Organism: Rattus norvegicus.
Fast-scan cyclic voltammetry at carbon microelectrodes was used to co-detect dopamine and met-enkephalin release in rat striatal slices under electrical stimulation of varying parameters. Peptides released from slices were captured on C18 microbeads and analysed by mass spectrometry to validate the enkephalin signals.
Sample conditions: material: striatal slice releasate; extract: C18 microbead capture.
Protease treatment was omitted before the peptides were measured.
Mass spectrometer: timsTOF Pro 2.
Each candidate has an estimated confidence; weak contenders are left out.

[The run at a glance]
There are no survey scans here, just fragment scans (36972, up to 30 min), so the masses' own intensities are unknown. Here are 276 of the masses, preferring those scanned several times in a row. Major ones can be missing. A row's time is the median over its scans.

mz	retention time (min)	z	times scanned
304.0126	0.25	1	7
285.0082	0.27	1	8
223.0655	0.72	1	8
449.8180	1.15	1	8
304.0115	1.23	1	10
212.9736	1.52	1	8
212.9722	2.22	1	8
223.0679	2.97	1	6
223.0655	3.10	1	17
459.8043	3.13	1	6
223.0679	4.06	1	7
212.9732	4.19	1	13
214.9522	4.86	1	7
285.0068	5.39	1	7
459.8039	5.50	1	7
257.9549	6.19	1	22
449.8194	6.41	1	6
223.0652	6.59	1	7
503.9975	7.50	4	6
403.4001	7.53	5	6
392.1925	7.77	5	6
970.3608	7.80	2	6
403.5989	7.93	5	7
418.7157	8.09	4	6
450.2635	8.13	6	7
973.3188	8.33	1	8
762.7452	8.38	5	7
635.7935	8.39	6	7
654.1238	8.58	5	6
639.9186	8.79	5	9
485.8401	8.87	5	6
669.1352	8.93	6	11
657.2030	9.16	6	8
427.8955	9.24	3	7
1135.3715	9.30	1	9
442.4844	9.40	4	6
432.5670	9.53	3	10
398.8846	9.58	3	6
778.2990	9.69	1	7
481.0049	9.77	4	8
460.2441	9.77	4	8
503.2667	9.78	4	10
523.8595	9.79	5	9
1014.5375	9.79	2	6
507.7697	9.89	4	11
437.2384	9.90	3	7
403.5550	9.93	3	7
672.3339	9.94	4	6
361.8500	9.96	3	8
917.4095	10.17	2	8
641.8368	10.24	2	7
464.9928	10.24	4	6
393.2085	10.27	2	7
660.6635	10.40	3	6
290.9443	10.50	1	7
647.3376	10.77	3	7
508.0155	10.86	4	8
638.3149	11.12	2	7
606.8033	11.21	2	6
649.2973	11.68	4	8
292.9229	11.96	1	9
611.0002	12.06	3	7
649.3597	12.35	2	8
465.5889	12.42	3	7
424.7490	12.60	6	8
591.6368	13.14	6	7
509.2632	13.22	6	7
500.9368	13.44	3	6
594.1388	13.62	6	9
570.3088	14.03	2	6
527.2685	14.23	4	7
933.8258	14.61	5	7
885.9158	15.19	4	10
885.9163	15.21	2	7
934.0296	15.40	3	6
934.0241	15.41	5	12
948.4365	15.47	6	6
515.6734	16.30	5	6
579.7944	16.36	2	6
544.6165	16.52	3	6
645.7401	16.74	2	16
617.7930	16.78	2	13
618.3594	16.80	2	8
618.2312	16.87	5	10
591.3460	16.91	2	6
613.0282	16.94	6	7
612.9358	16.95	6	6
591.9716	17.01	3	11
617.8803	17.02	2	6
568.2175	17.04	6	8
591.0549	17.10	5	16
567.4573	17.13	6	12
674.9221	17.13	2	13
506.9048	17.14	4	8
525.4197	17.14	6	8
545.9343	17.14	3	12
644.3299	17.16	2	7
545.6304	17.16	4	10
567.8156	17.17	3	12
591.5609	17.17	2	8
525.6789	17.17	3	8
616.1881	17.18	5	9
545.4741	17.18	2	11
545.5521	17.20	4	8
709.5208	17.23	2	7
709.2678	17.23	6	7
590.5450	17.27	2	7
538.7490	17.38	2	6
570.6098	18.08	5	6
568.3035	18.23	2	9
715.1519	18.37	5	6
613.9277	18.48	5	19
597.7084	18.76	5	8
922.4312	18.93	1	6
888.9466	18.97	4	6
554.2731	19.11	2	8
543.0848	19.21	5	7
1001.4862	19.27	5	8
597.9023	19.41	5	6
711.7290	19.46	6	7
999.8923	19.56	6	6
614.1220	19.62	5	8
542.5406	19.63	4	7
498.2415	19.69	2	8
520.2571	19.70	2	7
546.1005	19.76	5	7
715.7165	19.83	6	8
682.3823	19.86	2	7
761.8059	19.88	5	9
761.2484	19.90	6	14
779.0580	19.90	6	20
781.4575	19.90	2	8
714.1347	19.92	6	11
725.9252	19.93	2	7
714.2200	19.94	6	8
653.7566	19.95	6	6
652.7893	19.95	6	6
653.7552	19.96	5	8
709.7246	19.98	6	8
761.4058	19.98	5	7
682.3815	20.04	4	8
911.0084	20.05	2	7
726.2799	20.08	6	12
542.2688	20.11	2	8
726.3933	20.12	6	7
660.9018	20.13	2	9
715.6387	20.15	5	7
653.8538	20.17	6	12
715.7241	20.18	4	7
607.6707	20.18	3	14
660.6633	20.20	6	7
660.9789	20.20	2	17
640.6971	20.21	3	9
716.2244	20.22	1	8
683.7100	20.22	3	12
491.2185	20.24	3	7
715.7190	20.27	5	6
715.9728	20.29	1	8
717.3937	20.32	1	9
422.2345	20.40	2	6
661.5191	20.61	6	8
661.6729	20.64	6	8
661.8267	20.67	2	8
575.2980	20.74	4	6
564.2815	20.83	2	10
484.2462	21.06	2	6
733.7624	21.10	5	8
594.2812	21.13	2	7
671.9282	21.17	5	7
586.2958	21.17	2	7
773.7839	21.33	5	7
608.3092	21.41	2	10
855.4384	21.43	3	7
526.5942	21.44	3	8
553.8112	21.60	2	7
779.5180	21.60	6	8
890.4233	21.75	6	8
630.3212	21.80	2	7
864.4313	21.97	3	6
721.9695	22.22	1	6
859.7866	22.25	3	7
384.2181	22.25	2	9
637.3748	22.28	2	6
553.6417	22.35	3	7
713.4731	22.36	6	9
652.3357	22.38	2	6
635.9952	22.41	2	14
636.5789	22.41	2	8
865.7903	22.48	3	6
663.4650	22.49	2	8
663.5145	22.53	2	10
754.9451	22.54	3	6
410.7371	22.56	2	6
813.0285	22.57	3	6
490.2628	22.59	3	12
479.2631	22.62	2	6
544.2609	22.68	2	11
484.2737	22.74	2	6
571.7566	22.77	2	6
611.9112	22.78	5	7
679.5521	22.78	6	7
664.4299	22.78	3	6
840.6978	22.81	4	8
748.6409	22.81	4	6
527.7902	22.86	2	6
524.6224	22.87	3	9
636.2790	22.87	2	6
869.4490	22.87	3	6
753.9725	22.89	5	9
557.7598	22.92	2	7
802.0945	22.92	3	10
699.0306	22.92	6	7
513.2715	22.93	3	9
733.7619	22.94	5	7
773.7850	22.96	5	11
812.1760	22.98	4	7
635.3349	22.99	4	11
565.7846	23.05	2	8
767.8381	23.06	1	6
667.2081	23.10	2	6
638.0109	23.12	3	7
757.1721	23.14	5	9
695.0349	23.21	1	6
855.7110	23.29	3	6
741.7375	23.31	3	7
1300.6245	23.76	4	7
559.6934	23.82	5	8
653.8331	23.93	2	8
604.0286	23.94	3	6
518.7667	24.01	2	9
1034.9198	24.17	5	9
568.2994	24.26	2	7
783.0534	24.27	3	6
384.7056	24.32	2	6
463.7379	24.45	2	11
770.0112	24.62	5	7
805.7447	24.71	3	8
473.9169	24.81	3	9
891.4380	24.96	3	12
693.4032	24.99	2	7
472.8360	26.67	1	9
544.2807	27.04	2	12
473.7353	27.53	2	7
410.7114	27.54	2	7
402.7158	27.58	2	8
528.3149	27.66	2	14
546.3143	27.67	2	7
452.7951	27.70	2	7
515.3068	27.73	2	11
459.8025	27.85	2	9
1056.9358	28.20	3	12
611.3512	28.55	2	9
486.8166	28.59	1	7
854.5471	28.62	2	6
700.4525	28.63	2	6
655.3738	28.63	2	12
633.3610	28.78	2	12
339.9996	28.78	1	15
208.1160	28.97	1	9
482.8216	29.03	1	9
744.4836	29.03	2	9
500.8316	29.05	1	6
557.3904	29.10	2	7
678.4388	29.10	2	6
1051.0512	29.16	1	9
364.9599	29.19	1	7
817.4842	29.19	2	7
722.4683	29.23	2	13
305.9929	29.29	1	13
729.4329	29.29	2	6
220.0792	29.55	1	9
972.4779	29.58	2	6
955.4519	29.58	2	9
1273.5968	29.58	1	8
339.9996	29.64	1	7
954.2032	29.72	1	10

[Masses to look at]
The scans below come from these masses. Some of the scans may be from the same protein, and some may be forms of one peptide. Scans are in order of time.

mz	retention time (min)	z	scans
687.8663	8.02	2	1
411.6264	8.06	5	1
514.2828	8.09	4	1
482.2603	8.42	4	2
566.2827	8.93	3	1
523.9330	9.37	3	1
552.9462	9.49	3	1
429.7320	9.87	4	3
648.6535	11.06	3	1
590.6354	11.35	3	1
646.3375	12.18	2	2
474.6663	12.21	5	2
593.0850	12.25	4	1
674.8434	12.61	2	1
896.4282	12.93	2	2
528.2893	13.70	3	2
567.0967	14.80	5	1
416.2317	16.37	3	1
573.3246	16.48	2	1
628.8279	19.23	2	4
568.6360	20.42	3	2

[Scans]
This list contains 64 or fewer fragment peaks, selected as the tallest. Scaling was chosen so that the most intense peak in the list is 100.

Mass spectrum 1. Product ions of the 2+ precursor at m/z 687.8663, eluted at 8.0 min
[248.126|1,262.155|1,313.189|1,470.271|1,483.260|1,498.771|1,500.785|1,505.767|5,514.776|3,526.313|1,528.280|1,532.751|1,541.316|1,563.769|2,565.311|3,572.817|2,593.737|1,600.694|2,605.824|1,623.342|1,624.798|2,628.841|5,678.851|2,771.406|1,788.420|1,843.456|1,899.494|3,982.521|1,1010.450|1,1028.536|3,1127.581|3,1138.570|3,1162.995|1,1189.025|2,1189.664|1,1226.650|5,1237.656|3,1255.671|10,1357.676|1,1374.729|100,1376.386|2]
What each peak is:
y2	248.126
y10	1189.664
b6	541.316
b8	771.406
b9	899.494
b10	1028.536
b10²⁺	514.776
b11	1127.581
b12	1255.671
b6-H2O²⁺	262.155
b10-H2O²⁺	505.767
b12-H2O	1237.656
parent-H2O²⁺	678.851
parent	1374.729
Best candidate: GGAAKRETKEVQT (95%)
Protein: Erythrocyte membrane protein band 4.1-like 2 (Epb41l2, A0A0G2K162)

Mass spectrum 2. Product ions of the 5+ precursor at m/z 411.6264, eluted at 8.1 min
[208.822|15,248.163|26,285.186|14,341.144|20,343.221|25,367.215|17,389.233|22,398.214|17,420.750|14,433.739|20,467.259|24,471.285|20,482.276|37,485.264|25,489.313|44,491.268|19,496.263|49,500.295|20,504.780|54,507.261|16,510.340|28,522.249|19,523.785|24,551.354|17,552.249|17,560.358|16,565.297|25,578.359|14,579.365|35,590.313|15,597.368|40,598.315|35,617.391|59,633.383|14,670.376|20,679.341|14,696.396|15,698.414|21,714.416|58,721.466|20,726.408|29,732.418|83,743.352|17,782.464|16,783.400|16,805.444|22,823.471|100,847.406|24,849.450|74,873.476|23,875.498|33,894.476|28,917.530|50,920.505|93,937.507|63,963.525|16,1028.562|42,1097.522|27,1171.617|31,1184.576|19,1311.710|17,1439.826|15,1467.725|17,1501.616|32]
What each peak is:
y2	248.163
y5	560.358
y6	617.391
y7	732.418
y9	917.530
y10²⁺	523.785
b4	510.340
b5	597.368
b7	823.471
b8	937.507
b9²⁺	504.780
b15²⁺	783.400
b16³⁺	565.297
y3-H2O	343.221
y7-H2O	714.416
y10-H2O	1028.562
b5-H2O	579.365
b7-H2O	805.444
b8-NH3	920.505
b9-NH3²⁺	496.263
internal-PEN	341.144
Best candidate: PKRKSPENAEGKDGAKLTK (99%)
Protein: High mobility group nucleosome-binding domain-containing protein 3 (Hmgn3, Q66H40)

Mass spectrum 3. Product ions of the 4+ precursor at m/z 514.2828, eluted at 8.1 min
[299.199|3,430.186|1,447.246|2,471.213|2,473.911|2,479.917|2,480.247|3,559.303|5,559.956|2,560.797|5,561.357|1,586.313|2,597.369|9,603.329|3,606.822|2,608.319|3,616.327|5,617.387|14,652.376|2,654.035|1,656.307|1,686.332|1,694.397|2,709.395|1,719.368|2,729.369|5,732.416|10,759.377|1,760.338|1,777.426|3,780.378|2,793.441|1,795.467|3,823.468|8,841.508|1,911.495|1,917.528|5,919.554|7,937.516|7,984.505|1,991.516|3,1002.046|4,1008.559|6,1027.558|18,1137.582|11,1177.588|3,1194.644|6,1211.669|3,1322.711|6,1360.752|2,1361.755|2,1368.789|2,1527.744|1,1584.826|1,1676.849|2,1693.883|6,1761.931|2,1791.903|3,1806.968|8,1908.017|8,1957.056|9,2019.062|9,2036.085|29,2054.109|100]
The same neutral mass as scan 2, at another charge and at about the same time. Recurring here: that scan's b5, b7, b8, y6, y7 and y9.
What each peak is:
y6	617.387
y7	732.416
y9	917.528
y11²⁺	559.303
y12²⁺	616.327
y14²⁺	729.369
y18	1957.056
b5	597.369
b5²⁺	299.199
b7	823.468
b8	937.516
b9	1008.559
b10	1137.582
b11	1194.644
b12	1322.711
b13²⁺	719.368
b13³⁺	479.917
b16	1693.883
b17	1806.968
b18	1908.017
y15-NH3	1527.744
b9-NH3	991.516
b10-NH3²⁺	560.797
b11-NH3	1177.588
b16-NH3	1676.849
a7	795.467
parent²⁺	1027.558
parent	2054.109
internal-EGKD	430.186
b13³⁺ 13C	480.247
Best candidate: PKRKSPENAEGKDGAKLTK (99%)
Protein: High mobility group nucleosome-binding domain-containing protein 3 (Hmgn3, Q66H40)

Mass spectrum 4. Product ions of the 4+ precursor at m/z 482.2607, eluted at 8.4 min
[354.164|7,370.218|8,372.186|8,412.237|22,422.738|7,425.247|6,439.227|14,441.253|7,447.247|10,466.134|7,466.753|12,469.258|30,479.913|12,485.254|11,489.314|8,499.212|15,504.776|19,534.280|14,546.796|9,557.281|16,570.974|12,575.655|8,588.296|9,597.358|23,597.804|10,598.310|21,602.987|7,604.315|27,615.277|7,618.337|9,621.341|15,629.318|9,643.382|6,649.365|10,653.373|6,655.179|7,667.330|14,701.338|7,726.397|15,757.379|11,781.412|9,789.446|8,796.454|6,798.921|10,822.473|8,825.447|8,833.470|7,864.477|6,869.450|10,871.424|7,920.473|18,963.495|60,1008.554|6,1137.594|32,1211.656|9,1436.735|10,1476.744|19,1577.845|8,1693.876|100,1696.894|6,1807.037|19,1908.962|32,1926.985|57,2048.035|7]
Compared with scan 2, this peptide measures about 128.08 Da lighter. The peaks in common include that scan's b5 and b9²⁺. Moved by the same mass: scan 2's y6 to 489.314 (y5 here), y9 to 789.446 (y8 here).
What each peak is:
y5	489.314
y6	604.315
y8	789.446
b5	597.358
b7²⁺	412.237
b8²⁺	469.258
b9	1008.554
b9²⁺	504.776
b10	1137.594
b11²⁺	597.804
b13³⁺	479.913
b16	1693.876
b17³⁺	602.987
b8-NH3	920.473
b14-H2O	1476.744
internal-KDGA	372.186
Best candidate: PKRKSPENAEGKDGAKLT (99%)
Protein: High mobility group nucleosome-binding domain-containing protein 3 (Hmgn3, Q66H40)

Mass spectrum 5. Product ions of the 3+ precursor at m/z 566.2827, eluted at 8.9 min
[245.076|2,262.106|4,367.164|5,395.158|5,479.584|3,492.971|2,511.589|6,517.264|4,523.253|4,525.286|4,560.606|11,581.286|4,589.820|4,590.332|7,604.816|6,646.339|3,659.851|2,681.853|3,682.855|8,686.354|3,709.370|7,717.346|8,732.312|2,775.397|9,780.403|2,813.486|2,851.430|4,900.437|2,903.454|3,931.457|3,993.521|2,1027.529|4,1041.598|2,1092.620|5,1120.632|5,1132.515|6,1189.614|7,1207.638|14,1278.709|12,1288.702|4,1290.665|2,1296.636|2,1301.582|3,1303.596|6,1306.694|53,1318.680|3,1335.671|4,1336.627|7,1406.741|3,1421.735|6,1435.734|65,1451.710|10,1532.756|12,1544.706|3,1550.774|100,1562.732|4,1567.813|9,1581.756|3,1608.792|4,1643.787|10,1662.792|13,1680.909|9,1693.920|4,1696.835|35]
What each peak is:
y2	262.106
b4	395.158
b5	523.253
b7	780.403
b8	851.430
b11	1207.638
b12	1306.694
b13	1435.734
b14²⁺	775.397
y2-NH3	245.076
y8-NH3	900.437
y9-H2O	1027.529
y12-H2O	1421.735
y14-NH3	1608.792
b11-H2O	1189.614
b12-H2O	1288.702
b13-H2O²⁺	709.370
b14-NH3	1532.756
a4	367.164
a12	1278.709
parent-NH3³⁺	560.606
parent	1696.835
Best candidate: ADAHKEKAKEVVENE (99%)
Protein: Erythrocyte membrane protein band 4.1-like 2 (Epb41l2, A0A0G2K162)

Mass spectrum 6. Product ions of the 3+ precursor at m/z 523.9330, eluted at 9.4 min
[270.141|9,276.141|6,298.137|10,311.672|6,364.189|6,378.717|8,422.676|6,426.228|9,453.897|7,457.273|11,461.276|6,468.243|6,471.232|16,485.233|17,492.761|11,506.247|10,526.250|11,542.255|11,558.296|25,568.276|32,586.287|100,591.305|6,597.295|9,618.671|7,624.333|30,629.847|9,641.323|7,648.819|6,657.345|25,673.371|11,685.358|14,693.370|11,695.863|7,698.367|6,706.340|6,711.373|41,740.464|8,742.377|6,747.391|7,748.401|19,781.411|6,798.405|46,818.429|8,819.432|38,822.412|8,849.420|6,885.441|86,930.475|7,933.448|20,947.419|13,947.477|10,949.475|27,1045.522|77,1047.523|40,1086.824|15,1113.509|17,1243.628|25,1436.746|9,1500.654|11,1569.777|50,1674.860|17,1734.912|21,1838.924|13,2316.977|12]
What each peak is:
y4	461.276
y5	624.333
y6	711.373
y7	798.405
y8	885.441
y9²⁺	492.761
b5	485.233
b6	586.287
b7	685.358
y6-H2O	693.370
y14-H2O²⁺	698.367
b6-H2O	568.276
a6	558.296
parent	1569.777
Best candidate: RGSPSTVSSSYKRSA (99%)
Protein: Neurofilament medium polypeptide (Nefm, P12839)

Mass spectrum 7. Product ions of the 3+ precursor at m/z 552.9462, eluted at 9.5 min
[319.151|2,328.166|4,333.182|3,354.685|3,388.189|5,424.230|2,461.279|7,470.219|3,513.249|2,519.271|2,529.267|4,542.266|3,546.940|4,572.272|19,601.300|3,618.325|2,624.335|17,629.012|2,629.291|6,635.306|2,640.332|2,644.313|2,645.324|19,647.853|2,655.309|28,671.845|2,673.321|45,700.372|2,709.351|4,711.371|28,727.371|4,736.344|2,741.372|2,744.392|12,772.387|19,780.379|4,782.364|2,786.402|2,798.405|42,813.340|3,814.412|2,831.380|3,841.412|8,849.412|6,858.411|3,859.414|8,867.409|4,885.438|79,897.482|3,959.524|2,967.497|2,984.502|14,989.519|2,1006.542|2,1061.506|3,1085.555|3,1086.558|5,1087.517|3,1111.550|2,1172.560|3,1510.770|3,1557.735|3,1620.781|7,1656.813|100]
Against scan 6, this peptide measures about 87.04 Da heavier. Shared peaks include scan 6's y4, y5, y6, y7 and y8. Shifted by that mass: scan 6's b5 to 572.272 (b6 here), b6 to 673.321 (b7 here), b7 to 772.387 (b8 here).
What each peak is:
y3	333.182
y4	461.279
y5	624.335
y6	711.371
y7	798.405
y8	885.438
y9	984.502
y10	1085.555
y11	1172.560
y12²⁺	635.306
b4	388.189
b6	572.272
b7	673.321
b8	772.387
b9	859.414
y7-H2O	780.379
y8-H2O	867.409
y9-NH3	967.497
b7-H2O	655.309
b7-H2O²⁺	328.166
b9-H2O	841.412
a7	645.324
a8	744.392
parent-H2O³⁺	546.940
parent	1656.813
Best candidate: SRGSPSTVSSSYKRSA (99%)
Protein: Neurofilament medium polypeptide (Nefm, P12839)

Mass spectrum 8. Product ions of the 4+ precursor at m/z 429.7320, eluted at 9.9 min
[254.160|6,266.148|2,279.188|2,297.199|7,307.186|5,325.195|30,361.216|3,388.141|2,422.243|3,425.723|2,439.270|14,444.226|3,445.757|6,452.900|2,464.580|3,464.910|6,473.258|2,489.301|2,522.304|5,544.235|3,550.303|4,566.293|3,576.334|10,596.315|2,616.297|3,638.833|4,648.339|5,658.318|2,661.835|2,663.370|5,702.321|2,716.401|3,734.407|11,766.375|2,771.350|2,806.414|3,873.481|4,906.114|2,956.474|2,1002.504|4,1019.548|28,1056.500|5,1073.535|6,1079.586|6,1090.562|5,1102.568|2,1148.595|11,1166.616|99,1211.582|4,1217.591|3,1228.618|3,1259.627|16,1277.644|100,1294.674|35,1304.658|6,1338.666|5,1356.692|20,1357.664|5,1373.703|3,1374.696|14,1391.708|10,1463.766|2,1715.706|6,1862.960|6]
What each peak is:
y3	361.216
y5	576.334
y6	663.370
y7	734.407
y8²⁺	445.757
y9	1019.548
y10	1166.616
y11	1294.674
y12³⁺	464.580
b2	254.160
b3	325.195
b4	422.243
b5	550.303
y7-H2O	716.401
y8-NH3	873.481
y10-H2O	1148.595
y11-NH3	1277.644
y11-H2O²⁺	638.833
y12-H2O	1373.703
y12-NH3	1374.696
b3-H2O	307.186
b12-NH3	1338.666
a3	297.199
a5	522.304
internal-PAP	266.148
internal-APQF	444.226
internal-PQFER	658.318
y12³⁺ 13C	464.910
Best candidate: RPAPQFERASSKRVS (99%)
Protein: Erythrocyte membrane protein band 4.1-like 2 (Epb41l2, A0A0G2K162)

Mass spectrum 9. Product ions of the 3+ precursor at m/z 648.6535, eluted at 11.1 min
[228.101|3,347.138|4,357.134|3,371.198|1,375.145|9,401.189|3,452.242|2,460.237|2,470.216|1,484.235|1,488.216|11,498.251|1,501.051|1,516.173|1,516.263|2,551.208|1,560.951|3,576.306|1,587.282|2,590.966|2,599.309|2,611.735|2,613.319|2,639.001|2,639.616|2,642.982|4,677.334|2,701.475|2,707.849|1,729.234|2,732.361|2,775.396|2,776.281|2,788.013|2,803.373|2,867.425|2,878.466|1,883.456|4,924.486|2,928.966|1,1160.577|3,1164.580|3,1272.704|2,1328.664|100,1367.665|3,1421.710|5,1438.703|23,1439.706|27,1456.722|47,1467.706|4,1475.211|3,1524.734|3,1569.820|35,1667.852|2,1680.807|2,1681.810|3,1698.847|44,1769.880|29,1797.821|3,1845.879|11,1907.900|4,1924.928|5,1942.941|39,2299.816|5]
What each peak is:
y7²⁺	452.242
y9	1160.577
y11	1328.664
y12	1456.722
y13	1569.820
y14	1698.847
y15	1769.880
y16²⁺	928.966
b4	375.145
b15	1667.852
y12-H2O	1438.703
y12-NH3	1439.706
y14-NH3	1681.810
b4-H2O	357.134
b5-H2O	470.216
parent-NH3³⁺	642.982
Best candidate: SSAEIQPAEQVRKDKEE (99%)
Protein: Erythrocyte membrane protein band 4.1-like 2 (Epb41l2, A0A0G2K162)

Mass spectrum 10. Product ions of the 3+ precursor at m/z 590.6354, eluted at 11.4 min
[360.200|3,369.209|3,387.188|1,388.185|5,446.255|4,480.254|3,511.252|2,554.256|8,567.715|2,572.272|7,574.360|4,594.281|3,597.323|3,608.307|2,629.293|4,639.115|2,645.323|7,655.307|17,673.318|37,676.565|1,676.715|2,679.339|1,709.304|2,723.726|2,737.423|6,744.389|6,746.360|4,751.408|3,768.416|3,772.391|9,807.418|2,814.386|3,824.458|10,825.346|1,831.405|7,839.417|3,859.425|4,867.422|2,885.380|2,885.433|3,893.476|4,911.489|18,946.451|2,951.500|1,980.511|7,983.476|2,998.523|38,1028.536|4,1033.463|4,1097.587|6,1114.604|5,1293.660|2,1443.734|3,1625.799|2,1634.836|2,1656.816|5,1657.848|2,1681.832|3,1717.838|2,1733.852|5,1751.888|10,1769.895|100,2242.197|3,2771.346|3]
Compared with scan 7, the neutral mass is about 113.07 Da heavier. The peaks in common include that scan's b4, b6, b7, b8 and b9. Moved by the same mass: scan 7's y3 to 446.255 (y4 here), y4 to 574.360 (y5 here), y6 to 824.458 (y7 here), y7 to 911.489 (y8 here), y8 to 998.523 (y9 here).
What each peak is:
y4	446.255
y5	574.360
y6	737.423
y6²⁺	369.209
y7	824.458
y8	911.489
y9	998.523
y10	1097.587
b4	388.185
b6	572.272
b7	673.318
b8	772.391
b9	859.425
b10	946.451
b11	1033.463
y6-H2O²⁺	360.200
y7-NH3	807.418
y8-H2O	893.476
y9-H2O	980.511
b6-H2O	554.256
b7-H2O	655.307
a7	645.323
a8	744.389
parent	1769.895
Best candidate: SRGSPSTVSSSYKRSAL (99%)
Protein: Neurofilament medium polypeptide (Nefm, P12839)

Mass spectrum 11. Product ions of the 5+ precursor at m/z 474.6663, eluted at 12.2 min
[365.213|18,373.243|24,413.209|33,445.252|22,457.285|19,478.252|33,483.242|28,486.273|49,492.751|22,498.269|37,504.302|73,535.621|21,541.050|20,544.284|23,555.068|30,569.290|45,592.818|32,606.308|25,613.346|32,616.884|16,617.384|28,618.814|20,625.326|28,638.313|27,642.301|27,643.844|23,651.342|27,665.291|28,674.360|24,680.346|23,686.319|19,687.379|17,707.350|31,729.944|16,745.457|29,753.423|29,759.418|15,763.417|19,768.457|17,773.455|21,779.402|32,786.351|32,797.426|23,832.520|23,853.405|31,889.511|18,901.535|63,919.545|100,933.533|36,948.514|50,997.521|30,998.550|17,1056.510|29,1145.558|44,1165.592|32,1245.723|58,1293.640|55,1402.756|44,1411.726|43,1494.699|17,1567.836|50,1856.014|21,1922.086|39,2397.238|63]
What each peak is:
y4	504.302
y5	617.384
y6	745.457
y6²⁺	373.243
y7	832.520
y8	919.545
y11²⁺	616.884
y16³⁺	613.346
b7²⁺	413.209
b10²⁺	569.290
b11²⁺	618.814
b18²⁺	997.521
y8-H2O	901.535
y17-NH3	1922.086
Best candidate: GPLYTHRQPSVTISSKIQKTK (99%)
Protein: Neurofilament medium polypeptide (Nefm, P12839)

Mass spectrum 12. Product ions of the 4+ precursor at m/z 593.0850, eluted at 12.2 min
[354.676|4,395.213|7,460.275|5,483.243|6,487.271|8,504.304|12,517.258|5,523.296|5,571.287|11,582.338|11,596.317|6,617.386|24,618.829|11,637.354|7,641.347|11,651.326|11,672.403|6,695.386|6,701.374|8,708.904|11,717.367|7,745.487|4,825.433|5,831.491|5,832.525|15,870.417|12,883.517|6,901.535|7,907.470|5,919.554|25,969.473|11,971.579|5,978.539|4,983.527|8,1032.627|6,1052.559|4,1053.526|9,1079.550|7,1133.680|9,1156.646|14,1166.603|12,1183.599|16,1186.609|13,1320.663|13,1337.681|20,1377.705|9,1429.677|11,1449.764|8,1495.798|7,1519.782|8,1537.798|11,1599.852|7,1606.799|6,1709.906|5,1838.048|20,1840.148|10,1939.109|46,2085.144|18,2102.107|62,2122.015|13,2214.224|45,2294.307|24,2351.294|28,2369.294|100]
The same neutral mass as scan 11, in a different charge state and at about the same time. Shared peaks include scan 11's b11²⁺, y4, y5, y7 and y8.
What each peak is:
y4	504.304
y5	617.386
y6	745.487
y7	832.525
y8	919.554
y8²⁺	460.275
y9	1032.627
y10	1133.680
y13²⁺	708.904
y16	1838.048
y17	1939.109
y18	2102.107
y18³⁺	701.374
y20²⁺	1156.646
b7	825.433
b11²⁺	618.829
b12	1337.681
b14	1537.798
y4-NH3	487.271
y8-H2O	901.535
y18-NH3	2085.144
y20-H2O	2294.307
b6-H2O	651.326
b9-NH3²⁺	517.258
b12-NH3	1320.663
b13-NH3²⁺	717.367
b14-H2O	1519.782
b15-H2O	1606.799
b19-H2O²⁺	1052.559
parent	2369.294
internal-THR	395.213
Best candidate: GPLYTHRQPSVTISSKIQKTK (99%)
Protein: Neurofilament medium polypeptide (Nefm, P12839)

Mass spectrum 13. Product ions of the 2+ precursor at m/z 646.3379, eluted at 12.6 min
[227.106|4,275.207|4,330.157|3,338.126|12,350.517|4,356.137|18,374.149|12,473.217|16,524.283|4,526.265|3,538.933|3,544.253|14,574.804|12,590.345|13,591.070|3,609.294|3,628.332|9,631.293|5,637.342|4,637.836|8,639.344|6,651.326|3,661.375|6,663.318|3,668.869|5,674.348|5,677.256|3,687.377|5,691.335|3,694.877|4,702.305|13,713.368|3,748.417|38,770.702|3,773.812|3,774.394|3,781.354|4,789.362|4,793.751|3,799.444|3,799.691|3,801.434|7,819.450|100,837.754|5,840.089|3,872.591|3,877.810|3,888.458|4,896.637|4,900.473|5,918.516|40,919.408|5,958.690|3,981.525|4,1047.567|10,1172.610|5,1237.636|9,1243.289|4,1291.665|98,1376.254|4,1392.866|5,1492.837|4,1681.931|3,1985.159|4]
What each peak is:
y2	275.207
y5	590.345
y6	661.375
y7	748.417
y8	819.450
y9	918.516
y10	1047.567
y10²⁺	524.283
y11²⁺	574.804
b3	374.149
b4	473.217
b5	544.253
b6	631.293
b7	702.305
b8	789.362
y8-H2O	801.434
y9-H2O	900.473
b2-H2O	227.106
b3-H2O	356.137
b5-H2O	526.265
parent-H2O²⁺	637.342
parent-NH3²⁺	637.836
parent	1291.665
internal-TEV	330.157
Best candidate: [Acetyl]-TTEVASASEVKK (99%)
Protein: Erythrocyte membrane protein band 4.1-like 2 (Epb41l2, A0A0G2K162)

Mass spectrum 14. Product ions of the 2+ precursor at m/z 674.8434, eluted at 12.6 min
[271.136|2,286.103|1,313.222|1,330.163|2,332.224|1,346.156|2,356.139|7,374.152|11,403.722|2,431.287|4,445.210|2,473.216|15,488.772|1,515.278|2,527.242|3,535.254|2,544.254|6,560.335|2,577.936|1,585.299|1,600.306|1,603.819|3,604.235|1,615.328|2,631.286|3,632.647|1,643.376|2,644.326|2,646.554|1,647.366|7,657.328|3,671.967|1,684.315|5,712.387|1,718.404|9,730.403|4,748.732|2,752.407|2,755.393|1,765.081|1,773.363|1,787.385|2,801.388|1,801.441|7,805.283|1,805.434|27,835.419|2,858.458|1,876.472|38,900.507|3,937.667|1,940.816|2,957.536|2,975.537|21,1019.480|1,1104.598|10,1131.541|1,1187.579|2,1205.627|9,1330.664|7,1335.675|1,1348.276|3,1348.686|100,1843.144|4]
Against scan 13, this peptide measures about 57.01 Da heavier. The peaks in common include scan 13's b3, b4, b5 and b6. Moved by the same mass: scan 13's y2 to 332.224 (y3 here), y5 to 647.366 (y6 here), y7 to 805.434 (y8 here), y8 to 876.472 (y9 here), y9 to 975.537 (y10 here).
What each peak is:
y3	332.224
y4	431.287
y5	560.335
y6	647.366
y7	718.404
y8	805.434
y9	876.472
y10	975.537
y12	1205.627
b3	374.152
b4	473.216
b5	544.254
b6	631.286
y9-H2O	858.458
y10-H2O	957.536
b3-H2O	356.139
b7-H2O	684.315
a3	346.156
parent	1348.686
internal-TEV	330.163
Best candidate: [Acetyl]-TTEVASASEVKKG (99%)
Protein: Erythrocyte membrane protein band 4.1-like 2 (Epb41l2, A0A0G2K162)

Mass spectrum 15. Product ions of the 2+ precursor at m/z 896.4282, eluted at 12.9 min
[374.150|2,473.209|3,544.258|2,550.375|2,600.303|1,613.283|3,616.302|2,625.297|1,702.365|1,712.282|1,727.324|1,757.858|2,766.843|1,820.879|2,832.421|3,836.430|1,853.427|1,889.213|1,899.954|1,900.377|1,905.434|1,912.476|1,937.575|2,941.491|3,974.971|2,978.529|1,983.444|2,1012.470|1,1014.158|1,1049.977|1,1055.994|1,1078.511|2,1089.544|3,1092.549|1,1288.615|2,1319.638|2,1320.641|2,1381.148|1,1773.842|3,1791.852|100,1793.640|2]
Compared with scan 14, this peptide measures about 443.17 Da heavier. The peaks in common include that scan's b3, b4 and b5. Shifted by that mass: that scan's y9 to 1319.638 (y14 here).
What each peak is:
y14	1319.638
b3	374.150
b4	473.209
b5	544.258
y13-NH3²⁺	616.302
b6-H2O	613.283
b9-H2O	900.377
b15-H2O²⁺	757.858
parent	1791.852
y14 13C	1320.641
Best candidate: [Acetyl]-TTEVASASEVKKGSDPSG (60%)
Protein: Erythrocyte membrane protein band 4.1-like 2 (Epb41l2, A0A0G2K162), if the peptide is right

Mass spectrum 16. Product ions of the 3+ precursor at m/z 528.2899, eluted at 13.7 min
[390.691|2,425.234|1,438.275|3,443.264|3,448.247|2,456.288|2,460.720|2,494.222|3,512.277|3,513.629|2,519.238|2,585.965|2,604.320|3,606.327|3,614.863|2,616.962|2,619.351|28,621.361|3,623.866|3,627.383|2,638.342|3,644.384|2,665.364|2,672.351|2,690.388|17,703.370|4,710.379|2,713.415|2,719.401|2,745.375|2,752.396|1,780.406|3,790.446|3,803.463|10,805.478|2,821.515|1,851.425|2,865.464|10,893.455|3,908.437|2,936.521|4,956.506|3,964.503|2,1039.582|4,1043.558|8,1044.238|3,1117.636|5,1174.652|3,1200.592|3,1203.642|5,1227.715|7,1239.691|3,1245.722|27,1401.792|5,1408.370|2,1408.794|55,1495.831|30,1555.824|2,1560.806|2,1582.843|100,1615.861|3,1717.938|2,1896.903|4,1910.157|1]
What each peak is:
y5	619.351
y6	690.388
y7	803.463
y10	1117.636
y11	1245.722
y12	1408.794
y13	1495.831
b7	780.406
b7²⁺	390.691
b8	893.455
b9	964.503
b13	1401.792
y11-H2O	1227.715
y11-NH3²⁺	614.863
b5-H2O	604.320
b10-H2O	1043.558
b11-NH3	1200.592
a7	752.396
a9	936.521
parent	1582.843
internal-LAPR	438.275
internal-KRSA	443.264
Best candidate: SSYKRSALAPRLAY (99%)
Protein: Neurofilament medium polypeptide (Nefm, P12839)

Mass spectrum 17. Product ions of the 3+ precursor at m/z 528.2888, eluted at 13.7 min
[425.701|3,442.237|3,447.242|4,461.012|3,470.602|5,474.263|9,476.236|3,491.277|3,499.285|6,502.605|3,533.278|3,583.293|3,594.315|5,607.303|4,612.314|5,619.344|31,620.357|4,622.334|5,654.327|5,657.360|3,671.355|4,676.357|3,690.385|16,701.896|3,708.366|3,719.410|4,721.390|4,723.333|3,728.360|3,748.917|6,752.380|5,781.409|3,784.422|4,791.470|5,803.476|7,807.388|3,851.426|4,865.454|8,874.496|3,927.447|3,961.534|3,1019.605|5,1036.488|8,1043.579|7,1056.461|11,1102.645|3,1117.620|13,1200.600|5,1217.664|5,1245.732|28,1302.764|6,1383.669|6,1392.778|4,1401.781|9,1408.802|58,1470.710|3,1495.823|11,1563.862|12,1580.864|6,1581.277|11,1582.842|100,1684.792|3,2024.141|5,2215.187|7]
Same precursor as scan 16 and at about the same time. Shared peaks include that scan's b13, y5, y6, y7, y10, y11, y12 and y13.
What each peak is:
y5	619.344
y6	690.385
y7	803.476
y8	874.496
y9	961.534
y10	1117.620
y11	1245.732
y12	1408.802
y13	1495.823
y13³⁺	499.285
b5	622.334
b8²⁺	447.242
b11	1217.664
b13	1401.781
b12-NH3²⁺	657.360
parent	1582.842
y5 13C	620.357
Best candidate: SSYKRSALAPRLAY (99%)
Protein: Neurofilament medium polypeptide (Nefm, P12839)

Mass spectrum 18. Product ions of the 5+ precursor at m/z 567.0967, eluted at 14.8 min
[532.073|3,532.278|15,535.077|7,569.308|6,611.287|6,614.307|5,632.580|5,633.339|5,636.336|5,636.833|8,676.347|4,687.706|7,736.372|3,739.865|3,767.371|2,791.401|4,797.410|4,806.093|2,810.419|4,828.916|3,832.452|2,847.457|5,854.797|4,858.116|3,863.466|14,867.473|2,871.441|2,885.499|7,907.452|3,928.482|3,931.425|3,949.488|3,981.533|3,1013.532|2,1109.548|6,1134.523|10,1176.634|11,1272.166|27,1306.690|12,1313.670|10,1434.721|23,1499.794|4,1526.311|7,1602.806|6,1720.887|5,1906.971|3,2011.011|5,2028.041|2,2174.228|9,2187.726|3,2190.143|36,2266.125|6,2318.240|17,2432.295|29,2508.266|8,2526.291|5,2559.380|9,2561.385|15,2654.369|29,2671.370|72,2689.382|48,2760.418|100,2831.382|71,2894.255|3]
What each peak is:
y8²⁺	532.278
y9	1176.634
y11	1434.721
y14	1720.887
y17³⁺	687.706
y18	2190.143
y19	2318.240
y20	2432.295
y22	2689.382
y23	2760.418
y21-NH3²⁺	1272.166
y22-H2O	2671.370
Best candidate: AAEQNKEAIRSAKEEIAEYRRQLQ (99%)
Protein: Neurofilament medium polypeptide (Nefm, P12839)

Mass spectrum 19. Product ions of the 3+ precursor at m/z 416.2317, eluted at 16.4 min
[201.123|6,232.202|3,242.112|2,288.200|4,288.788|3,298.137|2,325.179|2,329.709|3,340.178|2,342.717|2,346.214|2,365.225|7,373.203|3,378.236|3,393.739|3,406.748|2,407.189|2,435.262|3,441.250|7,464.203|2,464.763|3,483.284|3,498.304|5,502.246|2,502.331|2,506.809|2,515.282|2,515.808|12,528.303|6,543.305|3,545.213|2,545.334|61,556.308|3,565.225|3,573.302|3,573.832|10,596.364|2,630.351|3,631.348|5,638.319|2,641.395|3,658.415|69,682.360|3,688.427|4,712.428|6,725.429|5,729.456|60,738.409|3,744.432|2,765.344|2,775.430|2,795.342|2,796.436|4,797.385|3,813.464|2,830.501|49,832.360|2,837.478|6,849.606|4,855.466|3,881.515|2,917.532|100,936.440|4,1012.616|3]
What each peak is:
y2	288.200
y4	545.334
y5	658.415
y5²⁺	329.709
y6	729.456
y6²⁺	365.225
y7	830.501
y8	917.532
y9²⁺	515.808
y4-NH3	528.303
y5-NH3	641.395
y6-NH3	712.428
y7-NH3	813.464
y7-H2O²⁺	406.748
y9-H2O	1012.616
y9-H2O²⁺	506.809
internal-IS	201.123
internal-ISTA	373.203
Best candidate: TDISTALKEIR (98%)
Protein: Neurofilament medium polypeptide (Nefm, P12839)

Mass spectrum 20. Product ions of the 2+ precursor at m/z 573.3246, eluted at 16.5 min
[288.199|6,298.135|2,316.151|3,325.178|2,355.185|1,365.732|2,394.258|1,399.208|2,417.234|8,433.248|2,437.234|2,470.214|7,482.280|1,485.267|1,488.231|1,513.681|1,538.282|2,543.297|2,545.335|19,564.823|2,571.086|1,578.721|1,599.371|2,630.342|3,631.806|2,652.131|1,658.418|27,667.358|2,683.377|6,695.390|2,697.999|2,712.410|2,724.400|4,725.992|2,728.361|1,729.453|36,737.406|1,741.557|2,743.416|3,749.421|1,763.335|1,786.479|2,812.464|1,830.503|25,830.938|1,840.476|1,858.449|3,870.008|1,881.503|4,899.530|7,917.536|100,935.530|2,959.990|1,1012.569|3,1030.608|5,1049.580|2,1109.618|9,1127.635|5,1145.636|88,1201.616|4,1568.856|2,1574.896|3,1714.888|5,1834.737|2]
Compared with scan 19, this peptide measures about 101.04 Da lighter. Shared peaks include scan 19's y2, y4, y5, y6, y7 and y8.
What each peak is:
y2	288.199
y4	545.335
y5	658.418
y6	729.453
y7	830.503
y8	917.536
y9	1030.608
b3	316.151
b5	488.231
b8	858.449
y8-H2O	899.530
b3-H2O	298.135
b5-H2O	470.214
parent	1145.636
Best candidate: DISTALKEIR (99%)
Protein: Neurofilament medium polypeptide (Nefm, P12839)

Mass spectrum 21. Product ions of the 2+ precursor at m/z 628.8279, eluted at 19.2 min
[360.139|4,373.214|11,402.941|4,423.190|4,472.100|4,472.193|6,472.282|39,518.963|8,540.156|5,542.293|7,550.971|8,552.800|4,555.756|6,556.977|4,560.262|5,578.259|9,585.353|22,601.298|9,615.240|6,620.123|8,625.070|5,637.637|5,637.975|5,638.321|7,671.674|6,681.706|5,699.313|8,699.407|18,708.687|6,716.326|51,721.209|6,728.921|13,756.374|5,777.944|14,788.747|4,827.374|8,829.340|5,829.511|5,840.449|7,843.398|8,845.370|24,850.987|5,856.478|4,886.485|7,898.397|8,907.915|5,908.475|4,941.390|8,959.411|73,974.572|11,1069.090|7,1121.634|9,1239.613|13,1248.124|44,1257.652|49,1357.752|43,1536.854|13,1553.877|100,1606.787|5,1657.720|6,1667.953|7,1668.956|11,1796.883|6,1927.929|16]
What each peak is: -
Best candidate: no reliable match

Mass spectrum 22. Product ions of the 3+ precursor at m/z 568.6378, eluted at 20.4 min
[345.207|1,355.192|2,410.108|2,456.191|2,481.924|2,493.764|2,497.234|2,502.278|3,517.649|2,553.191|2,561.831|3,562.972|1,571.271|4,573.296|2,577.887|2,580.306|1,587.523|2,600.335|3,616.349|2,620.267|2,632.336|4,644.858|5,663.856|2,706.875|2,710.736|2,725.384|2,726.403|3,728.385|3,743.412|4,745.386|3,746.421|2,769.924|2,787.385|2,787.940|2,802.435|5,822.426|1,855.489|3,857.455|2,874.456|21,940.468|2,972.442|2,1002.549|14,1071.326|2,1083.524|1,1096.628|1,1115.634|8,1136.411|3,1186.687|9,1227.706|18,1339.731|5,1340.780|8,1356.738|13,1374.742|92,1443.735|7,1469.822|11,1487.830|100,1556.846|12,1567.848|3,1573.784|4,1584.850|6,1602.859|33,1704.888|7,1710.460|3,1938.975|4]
Against scan 19, this peptide measures about 457.22 Da heavier. Moved by the same mass: that scan's y4 to 1002.549 (y8 here), y5 to 1115.634 (y9 here), y6 to 1186.687 (y10 here), y8 to 1374.742 (y12 here).
What each peak is:
y5	632.336
y7	874.456
y8	1002.549
y9	1115.634
y10	1186.687
y12	1374.742
y13	1487.830
y14	1602.859
b14	1556.846
y6-NH3	728.385
y12-H2O	1356.738
y13-H2O	1469.822
y14-H2O	1584.850
b6-H2O	571.271
b14-H2O²⁺	769.924
parent-NH3³⁺	562.972
Best candidate: TDISTALKEIRSQLE (99%)
Protein: Neurofilament medium polypeptide (Nefm, P12839)

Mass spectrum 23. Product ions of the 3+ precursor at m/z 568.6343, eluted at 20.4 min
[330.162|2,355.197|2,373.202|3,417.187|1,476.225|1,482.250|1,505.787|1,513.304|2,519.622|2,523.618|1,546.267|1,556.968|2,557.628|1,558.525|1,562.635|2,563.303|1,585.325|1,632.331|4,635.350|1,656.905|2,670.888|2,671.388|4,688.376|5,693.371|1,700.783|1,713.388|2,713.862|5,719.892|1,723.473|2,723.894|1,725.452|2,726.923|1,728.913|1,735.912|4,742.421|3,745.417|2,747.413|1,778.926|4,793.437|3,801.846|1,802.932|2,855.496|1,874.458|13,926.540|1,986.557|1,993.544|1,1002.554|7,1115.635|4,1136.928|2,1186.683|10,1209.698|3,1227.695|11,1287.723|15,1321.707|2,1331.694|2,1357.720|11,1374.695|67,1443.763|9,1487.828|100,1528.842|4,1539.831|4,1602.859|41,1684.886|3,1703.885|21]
Same precursor as scan 22 and at about the same time. The peaks in common include scan 22's y5, y7, y8, y9, y10, y13 and y14.
What each peak is:
y4	476.225
y5	632.331
y6	745.417
y6²⁺	373.202
y7	874.458
y8	1002.554
y9	1115.635
y10	1186.683
y11	1287.723
y13	1487.828
y14	1602.859
b3	330.162
b4	417.187
b13	1443.763
b14²⁺	778.926
y10-NH3²⁺	585.325
y11-H2O²⁺	635.350
y12-NH3	1357.720
y13-NH3²⁺	735.912
y14-NH3²⁺	793.437
b13-H2O²⁺	713.388
b13-NH3²⁺	713.862
b14-NH3	1539.831
parent-H2O³⁺	562.635
parent	1703.885
Best candidate: TDISTALKEIRSQLE (99%)
Protein: Neurofilament medium polypeptide (Nefm, P12839)

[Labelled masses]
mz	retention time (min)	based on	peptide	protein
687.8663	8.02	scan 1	GGAAKRETKEVQT	Epb41l2
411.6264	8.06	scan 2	PKRKSPENAEGKDGAKLTK	Hmgn3
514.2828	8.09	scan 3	PKRKSPENAEGKDGAKLTK	Hmgn3
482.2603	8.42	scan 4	PKRKSPENAEGKDGAKLT	Hmgn3
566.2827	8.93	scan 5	ADAHKEKAKEVVENE	Epb41l2
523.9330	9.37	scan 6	RGSPSTVSSSYKRSA	Nefm
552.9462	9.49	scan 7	SRGSPSTVSSSYKRSA	Nefm
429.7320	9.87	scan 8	RPAPQFERASSKRVS	Epb41l2
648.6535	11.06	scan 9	SSAEIQPAEQVRKDKEE	Epb41l2
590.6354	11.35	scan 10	SRGSPSTVSSSYKRSAL	Nefm
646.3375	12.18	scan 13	[Acetyl]-TTEVASASEVKK	Epb41l2
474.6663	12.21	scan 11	GPLYTHRQPSVTISSKIQKTK	Nefm
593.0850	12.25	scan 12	GPLYTHRQPSVTISSKIQKTK	Nefm
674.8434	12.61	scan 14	[Acetyl]-TTEVASASEVKKG	Epb41l2
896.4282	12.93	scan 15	[Acetyl]-TTEVASASEVKKGSDPSG (uncertain)	Epb41l2, if the peptide is right
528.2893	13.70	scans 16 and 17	SSYKRSALAPRLAY	Nefm
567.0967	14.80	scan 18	AAEQNKEAIRSAKEEIAEYRRQLQ	Nefm
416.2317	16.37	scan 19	TDISTALKEIR	Nefm
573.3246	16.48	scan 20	DISTALKEIR	Nefm
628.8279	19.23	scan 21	unassigned	-
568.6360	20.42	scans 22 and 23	TDISTALKEIRSQLE	Nefm

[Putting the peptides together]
- Scans 1, 5, 8, 9, 13 and 14: 6 peptides of Erythrocyte membrane protein band 4.1-like 2 (Epb41l2, A0A0G2K162). These scans cover residues 2-14, 20-34, 153-169, 182-194 and 529-543 of its 1048 residues. Scan 15 may belong here too.
- Scans 2, 3 and 4: 2 peptides of High mobility group nucleosome-binding domain-containing protein 3 (Hmgn3, Q66H40). These scans cover residues 2-20 of its 95 residues.
- Scans 6, 7, 10, 11, 12, 16, 17, 18, 19, 20, 22 and 23: 9 peptides of Neurofilament medium polypeptide (Nefm, P12839). These scans cover residues 42-64, 263-277, 301-324 and 420-440 of its 846 residues.